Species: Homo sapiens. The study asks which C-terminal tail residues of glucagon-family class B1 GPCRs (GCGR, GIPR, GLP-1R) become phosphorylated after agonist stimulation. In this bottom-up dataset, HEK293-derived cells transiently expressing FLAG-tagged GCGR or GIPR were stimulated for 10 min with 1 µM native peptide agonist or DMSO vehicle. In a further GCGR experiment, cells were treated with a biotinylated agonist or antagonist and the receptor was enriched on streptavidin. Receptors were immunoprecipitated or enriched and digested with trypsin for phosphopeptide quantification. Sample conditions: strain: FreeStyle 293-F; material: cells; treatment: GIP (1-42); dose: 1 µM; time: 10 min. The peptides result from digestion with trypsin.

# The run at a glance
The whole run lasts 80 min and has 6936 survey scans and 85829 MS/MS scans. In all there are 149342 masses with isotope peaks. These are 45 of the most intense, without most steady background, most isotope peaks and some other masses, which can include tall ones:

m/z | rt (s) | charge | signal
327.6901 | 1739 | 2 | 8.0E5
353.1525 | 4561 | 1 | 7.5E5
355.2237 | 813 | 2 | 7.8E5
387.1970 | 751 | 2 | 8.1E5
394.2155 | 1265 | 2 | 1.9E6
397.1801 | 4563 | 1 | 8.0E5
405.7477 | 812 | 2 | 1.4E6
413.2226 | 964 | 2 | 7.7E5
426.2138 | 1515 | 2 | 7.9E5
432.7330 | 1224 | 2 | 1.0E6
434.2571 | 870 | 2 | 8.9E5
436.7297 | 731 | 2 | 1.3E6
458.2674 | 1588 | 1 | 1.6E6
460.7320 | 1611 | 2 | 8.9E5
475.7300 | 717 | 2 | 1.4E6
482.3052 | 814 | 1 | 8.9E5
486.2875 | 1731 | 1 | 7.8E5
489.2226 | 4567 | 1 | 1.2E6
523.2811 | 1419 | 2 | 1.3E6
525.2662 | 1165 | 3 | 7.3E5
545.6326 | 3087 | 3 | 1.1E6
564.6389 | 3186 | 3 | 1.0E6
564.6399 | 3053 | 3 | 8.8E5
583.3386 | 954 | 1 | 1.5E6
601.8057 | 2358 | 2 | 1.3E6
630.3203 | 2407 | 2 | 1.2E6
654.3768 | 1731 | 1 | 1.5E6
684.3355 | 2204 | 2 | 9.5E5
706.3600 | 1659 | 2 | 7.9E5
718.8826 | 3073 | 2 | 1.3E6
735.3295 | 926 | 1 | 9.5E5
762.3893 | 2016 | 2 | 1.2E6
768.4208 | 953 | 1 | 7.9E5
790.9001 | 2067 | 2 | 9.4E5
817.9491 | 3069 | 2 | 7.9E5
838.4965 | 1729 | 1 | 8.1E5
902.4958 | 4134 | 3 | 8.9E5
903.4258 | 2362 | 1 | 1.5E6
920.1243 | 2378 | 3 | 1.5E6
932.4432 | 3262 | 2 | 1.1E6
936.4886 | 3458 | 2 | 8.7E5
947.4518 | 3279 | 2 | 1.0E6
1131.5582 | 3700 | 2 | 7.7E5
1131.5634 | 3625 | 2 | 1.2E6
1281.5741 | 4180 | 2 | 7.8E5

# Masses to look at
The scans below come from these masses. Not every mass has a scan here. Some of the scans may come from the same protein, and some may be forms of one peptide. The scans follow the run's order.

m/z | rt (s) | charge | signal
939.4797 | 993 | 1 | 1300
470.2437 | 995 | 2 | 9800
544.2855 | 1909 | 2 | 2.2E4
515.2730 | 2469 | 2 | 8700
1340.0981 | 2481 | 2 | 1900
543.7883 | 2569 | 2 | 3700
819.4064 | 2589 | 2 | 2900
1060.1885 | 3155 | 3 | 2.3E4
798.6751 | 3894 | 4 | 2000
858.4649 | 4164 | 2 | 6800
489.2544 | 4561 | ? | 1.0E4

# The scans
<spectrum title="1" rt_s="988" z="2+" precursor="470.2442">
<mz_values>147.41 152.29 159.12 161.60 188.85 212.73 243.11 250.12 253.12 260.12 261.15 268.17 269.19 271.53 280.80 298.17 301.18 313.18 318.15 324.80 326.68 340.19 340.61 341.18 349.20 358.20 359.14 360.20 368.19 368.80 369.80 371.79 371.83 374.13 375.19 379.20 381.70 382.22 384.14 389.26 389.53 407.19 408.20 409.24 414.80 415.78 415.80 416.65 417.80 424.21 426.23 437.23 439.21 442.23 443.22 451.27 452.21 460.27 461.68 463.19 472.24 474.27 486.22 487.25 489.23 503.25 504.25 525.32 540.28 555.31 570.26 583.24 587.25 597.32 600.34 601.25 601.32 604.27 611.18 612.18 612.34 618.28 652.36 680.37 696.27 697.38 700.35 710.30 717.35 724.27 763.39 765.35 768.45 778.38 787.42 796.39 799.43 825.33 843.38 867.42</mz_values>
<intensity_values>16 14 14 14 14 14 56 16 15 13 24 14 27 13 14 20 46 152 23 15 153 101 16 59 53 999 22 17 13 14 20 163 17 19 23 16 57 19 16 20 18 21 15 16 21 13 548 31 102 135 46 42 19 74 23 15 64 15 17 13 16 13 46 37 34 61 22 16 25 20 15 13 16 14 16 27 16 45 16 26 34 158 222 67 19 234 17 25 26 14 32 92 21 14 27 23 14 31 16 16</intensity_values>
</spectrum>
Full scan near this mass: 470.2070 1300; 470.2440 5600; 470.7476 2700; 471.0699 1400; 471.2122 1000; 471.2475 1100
Proposed peptide: QNPLEPKN
Certainty: 0.95
From: Leukocyte immunoglobulin-like receptor subfamily A member 5 (LILRA5, A6NI73) (or a close relative)
What each peak is: 261.15 y2; 358.20 y3; 487.25 y4; 600.34 y5; 697.38 y6; 349.20 y6 2+; 243.11 b2; 341.18 y3-NH3; 340.19 y6-H2O 2+

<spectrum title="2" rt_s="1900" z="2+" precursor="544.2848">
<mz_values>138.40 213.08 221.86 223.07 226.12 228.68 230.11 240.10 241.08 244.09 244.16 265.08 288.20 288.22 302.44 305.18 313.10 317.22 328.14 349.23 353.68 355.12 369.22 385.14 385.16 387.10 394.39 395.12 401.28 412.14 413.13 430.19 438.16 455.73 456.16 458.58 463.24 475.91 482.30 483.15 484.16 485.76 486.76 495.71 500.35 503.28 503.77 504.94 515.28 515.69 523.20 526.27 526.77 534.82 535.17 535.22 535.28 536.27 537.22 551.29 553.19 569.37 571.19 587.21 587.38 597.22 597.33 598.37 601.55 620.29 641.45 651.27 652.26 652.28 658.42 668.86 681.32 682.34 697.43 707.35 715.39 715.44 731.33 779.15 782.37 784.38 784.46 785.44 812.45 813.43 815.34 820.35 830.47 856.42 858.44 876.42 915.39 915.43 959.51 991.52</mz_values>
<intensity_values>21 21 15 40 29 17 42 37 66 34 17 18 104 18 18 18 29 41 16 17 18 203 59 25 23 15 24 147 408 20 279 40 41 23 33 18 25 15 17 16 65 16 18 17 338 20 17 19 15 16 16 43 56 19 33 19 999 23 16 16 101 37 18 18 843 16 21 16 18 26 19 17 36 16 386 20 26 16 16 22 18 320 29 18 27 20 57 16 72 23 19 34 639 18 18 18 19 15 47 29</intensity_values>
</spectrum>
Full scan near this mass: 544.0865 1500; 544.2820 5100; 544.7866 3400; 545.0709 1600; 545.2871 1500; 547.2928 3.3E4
Proposed peptide: no peptide assigned

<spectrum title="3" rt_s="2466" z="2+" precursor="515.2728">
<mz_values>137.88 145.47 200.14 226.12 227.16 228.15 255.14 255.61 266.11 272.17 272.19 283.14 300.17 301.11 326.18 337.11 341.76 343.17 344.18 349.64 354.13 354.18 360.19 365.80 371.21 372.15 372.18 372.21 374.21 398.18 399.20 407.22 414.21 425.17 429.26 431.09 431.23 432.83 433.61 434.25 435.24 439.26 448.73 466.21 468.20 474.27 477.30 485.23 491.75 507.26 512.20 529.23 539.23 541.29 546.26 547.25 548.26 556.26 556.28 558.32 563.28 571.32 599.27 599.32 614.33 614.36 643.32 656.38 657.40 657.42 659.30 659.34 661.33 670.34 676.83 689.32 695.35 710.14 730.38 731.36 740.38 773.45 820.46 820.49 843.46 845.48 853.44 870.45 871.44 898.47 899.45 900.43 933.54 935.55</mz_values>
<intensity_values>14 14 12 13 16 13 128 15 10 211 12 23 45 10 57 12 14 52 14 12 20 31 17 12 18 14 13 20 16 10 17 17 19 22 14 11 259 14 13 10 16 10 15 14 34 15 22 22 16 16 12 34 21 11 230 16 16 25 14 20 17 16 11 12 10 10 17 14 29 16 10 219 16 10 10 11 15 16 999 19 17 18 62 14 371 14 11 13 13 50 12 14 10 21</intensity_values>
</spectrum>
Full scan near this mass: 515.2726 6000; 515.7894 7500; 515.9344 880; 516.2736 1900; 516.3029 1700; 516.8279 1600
Proposed peptide: WLAIDANAR
Certainty: 0.99
From: Importin subunit beta-1 (KPNB1, Q14974)
What each peak is: 360.19 y3; 431.23 y4; 546.26 y5; 659.34 y6; 730.38 y7; 843.46 y8; 300.17 b2; 371.21 b3; 599.32 b5; 670.34 b6; 343.17 y3-NH3; 414.21 y4-NH3; 529.23 y5-NH3; 272.17 a2; 301.11 int DAN; 372.15 int DANA

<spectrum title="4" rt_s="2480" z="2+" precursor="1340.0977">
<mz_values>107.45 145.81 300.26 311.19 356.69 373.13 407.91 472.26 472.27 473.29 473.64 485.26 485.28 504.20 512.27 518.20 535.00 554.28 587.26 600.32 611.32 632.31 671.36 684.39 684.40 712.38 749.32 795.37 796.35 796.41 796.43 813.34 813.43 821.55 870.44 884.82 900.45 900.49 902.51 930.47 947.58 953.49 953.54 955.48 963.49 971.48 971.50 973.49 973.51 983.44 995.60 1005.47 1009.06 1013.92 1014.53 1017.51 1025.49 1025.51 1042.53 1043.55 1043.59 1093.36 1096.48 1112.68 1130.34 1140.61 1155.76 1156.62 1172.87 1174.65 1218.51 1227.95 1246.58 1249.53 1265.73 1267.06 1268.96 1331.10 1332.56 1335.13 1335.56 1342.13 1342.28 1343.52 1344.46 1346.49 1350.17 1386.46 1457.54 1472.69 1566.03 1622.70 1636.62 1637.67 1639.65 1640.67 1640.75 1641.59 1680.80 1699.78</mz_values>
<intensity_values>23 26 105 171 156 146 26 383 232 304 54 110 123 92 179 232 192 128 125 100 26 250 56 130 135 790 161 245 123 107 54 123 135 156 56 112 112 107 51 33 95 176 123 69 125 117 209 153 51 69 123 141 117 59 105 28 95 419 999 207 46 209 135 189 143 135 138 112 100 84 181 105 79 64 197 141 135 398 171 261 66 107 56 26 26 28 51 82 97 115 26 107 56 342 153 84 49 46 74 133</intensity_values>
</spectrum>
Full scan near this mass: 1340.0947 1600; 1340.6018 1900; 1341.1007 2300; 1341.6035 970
Proposed peptide: IIEENITSAAPSNDQDGEYC(cam)PEVK
Certainty: 0.90
From: SRSF protein kinase 2 (SRPK2, P78362)
What each peak is: 472.27 y4; 632.31 y5; 795.37 y6; 1096.48 y9; 1637.67 y14; 485.26 b4; 712.38 b6; 813.43 b7; 900.45 b8; 971.50 b9; 1042.53 b10; 1218.51 y22-NH3 2+; 796.41 b7-NH3; 953.49 b9-H2O; 1025.51 b10-NH3; 684.39 a6; 1331.10 prec-H2O 2+

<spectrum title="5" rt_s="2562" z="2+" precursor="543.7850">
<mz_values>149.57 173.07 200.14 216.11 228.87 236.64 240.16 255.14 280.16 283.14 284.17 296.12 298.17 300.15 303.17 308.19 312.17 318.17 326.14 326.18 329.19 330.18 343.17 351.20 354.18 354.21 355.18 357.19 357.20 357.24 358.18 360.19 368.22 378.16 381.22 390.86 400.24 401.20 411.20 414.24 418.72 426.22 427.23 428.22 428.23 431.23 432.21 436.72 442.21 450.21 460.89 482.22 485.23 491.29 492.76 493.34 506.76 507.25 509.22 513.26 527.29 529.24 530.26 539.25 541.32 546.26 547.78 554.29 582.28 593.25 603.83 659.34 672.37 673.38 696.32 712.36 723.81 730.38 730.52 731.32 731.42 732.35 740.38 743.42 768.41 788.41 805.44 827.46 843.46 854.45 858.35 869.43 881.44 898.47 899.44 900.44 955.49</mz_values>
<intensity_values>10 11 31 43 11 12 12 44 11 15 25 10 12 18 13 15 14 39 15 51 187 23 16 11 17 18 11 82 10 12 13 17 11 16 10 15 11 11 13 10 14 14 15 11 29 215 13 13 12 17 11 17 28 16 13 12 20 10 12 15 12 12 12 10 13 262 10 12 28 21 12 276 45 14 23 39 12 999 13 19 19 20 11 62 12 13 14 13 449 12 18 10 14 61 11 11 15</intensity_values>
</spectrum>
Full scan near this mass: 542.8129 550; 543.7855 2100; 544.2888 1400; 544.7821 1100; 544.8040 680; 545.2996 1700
Against scan 3, this peptide measures about 57.02 Da heavier. The peaks in common include scan 3's y3, y4, y5, y6, y7 and y8. Shifted by that mass: scan 3's b2 to 357.19, b3 to 428.23.
Proposed peptide: (cam)-WLAIDANAR
Certainty: 0.85
Runners-up: something else 0.15
From: Importin subunit beta-1 (KPNB1, Q14974)
What each peak is: 360.19 y3; 431.23 y4; 546.26 y5; 659.34 y6; 330.18 y6 2+; 730.38 y7; 843.46 y8; 357.19 b2; 428.23 b3; 541.32 b4; 343.17 y3-NH3; 529.24 y5-NH3; 712.36 y7-H2O; 216.11 a1; 329.19 a2; 400.24 a3; 300.15 int AID

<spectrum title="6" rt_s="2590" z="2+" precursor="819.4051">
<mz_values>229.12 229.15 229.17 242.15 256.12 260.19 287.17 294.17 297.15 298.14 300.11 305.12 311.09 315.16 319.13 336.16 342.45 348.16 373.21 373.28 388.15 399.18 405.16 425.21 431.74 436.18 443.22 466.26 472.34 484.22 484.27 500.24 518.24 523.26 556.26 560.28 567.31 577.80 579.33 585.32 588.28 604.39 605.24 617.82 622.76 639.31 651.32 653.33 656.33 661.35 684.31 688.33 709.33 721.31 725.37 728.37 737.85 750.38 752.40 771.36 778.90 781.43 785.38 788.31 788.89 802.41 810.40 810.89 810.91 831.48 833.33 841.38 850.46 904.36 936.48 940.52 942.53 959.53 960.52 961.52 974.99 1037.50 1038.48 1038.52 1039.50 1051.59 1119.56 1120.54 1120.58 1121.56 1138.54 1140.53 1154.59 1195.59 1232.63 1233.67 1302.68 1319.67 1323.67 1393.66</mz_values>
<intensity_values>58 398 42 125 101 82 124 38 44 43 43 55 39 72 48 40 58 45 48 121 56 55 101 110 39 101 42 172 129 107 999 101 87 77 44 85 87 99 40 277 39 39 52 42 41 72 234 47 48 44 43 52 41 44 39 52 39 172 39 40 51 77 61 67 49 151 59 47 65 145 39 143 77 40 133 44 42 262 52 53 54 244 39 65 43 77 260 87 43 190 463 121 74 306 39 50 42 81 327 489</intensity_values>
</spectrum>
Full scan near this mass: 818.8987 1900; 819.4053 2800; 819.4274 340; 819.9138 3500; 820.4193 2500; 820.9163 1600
Proposed peptide: no confident match

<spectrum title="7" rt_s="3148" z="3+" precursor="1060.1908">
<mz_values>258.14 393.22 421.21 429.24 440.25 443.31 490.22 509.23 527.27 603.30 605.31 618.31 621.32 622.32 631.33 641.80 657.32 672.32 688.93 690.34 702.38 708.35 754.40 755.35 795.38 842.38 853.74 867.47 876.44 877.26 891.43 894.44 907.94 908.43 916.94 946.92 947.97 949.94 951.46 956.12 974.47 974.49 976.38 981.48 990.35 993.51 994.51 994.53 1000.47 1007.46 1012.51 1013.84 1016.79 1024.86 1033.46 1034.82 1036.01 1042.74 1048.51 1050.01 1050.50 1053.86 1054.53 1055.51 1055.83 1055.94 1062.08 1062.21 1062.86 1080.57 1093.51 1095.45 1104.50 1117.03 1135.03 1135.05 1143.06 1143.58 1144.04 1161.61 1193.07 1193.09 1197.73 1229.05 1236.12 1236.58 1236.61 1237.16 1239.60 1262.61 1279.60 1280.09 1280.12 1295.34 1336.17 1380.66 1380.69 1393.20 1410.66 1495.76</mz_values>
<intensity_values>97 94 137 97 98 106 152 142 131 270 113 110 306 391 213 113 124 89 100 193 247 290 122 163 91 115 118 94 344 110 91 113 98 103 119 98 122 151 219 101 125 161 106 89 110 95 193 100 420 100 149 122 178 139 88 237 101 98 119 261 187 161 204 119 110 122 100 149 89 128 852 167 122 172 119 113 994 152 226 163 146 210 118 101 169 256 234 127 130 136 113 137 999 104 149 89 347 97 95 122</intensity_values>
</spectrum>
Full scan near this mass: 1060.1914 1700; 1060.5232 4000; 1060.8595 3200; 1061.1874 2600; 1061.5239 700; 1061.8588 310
Proposed peptide: SGLYSLSSVVSVTSSSQPVTC(cam)NVAHPATNTK
Certainty: 0.90
What each peak is: 631.33 y6; 657.32 y12 2+; 949.94 y18 2+; 1000.47 y19 2+; 1050.01 y20 2+; 1093.51 y21 2+; 1143.06 y22 2+; 1236.12 y24 2+; 1336.17 y26 2+; 258.14 b3; 421.21 b4; 621.32 b6; 708.35 b7; 795.38 b8; 894.44 b9; 993.51 b10; 1080.57 b11; 490.22 b5-H2O; 603.30 b6-H2O; 690.34 b7-H2O; 876.44 b9-H2O; 1161.61 b12-H2O; 1054.53 prec-NH3 3+

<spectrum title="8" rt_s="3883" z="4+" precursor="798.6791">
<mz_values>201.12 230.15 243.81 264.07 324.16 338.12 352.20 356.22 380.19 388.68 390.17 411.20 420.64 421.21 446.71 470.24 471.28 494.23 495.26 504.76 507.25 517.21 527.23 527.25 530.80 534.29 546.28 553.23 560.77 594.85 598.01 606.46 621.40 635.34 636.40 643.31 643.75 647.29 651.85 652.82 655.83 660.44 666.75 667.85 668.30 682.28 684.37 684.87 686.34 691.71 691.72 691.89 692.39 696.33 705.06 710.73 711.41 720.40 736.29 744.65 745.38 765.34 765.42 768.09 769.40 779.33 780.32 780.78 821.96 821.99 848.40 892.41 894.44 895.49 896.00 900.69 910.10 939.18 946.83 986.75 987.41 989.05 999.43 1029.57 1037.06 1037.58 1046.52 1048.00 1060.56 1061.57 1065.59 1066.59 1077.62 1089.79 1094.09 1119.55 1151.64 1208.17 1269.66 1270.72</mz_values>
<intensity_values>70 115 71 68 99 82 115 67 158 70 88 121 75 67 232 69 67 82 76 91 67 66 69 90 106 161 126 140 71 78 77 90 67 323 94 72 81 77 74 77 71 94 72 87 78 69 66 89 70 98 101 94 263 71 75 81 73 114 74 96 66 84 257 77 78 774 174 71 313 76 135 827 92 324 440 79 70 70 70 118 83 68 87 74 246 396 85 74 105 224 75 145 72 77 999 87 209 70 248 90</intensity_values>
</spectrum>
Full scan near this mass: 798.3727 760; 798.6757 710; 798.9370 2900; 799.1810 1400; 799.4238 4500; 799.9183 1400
Proposed peptide: PTC(cam)PPPELLGGPSVFIFPPKPKDTLMISR
Certainty: 0.90
What each peak is: 720.40 y6; 1060.56 y9; 530.80 y9 2+; 594.85 y10 2+; 691.89 y12 2+; 765.42 y13 2+; 821.96 y14 2+; 895.49 y15 2+; 1037.06 y18 2+; 691.72 y18 3+; 1065.59 y19 2+; 710.73 y19 3+; 1094.09 y20 2+; 553.23 b5; 779.33 b7; 892.41 b8; 1119.55 b11; 352.20 y6-NH3 2+; 534.29 int PPPEL; 686.34 int PKDTLM; 896.00 y15 2+ 13C

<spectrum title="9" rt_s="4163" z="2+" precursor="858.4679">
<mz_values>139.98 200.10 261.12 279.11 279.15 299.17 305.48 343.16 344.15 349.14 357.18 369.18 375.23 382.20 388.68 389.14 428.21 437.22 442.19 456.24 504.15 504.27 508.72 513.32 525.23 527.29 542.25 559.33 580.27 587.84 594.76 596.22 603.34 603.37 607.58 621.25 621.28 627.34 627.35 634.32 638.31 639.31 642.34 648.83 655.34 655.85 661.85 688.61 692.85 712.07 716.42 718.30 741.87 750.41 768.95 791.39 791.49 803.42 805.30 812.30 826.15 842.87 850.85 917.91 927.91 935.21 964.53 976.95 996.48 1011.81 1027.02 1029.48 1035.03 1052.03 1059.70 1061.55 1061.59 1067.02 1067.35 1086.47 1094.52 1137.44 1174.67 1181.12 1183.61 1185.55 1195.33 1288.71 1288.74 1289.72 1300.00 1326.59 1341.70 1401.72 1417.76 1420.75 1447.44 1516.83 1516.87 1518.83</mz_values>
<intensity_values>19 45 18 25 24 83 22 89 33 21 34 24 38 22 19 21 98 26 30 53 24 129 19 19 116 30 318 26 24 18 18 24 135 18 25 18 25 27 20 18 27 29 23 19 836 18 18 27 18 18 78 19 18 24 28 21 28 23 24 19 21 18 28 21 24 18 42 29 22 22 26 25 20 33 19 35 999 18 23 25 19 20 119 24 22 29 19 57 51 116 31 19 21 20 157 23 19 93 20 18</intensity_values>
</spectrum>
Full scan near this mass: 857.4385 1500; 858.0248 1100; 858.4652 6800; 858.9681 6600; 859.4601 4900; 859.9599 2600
Proposed peptide: (cam)-AAVENLPTFLVELSR
Certainty: 0.70
Runners-up: something else 0.30
From: Importin subunit beta-1 (KPNB1, Q14974), if the peptide is right
What each peak is: 375.23 y3; 504.27 y4; 603.34 y5; 716.42 y6; 964.53 y8; 1061.59 y9; 1174.67 y10; 587.84 y10 2+; 1288.71 y11; 1417.76 y12; 1516.83 y13; 200.10 b2; 299.17 b3; 428.21 b4; 542.25 b5; 655.34 b6; 1341.70 b12; 750.41 y13-NH3 2+; 525.23 b5-NH3; 638.31 b6-NH3; 627.34 a6; 343.16 int VEN; 456.24 int VENL

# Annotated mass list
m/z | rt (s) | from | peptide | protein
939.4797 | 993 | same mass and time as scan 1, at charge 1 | QNPLEPKN | LILRA5 (or a close relative)
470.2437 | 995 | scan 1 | QNPLEPKN | LILRA5 (or a close relative)
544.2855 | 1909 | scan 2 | no label | -
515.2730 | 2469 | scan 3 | WLAIDANAR | KPNB1
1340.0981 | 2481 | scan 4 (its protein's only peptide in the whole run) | IIEENITSAAPSNDQDGEYC(cam)PEVK | SRPK2 (rests on one peptide)
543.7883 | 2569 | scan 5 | (cam)-WLAIDANAR | KPNB1
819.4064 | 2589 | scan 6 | no label | -
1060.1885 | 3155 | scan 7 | SGLYSLSSVVSVTSSSQPVTC(cam)NVAHPATNTK | -
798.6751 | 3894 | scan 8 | PTC(cam)PPPELLGGPSVFIFPPKPKDTLMISR | -
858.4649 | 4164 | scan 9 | (cam)-AAVENLPTFLVELSR (uncertain) | KPNB1, if the peptide is right
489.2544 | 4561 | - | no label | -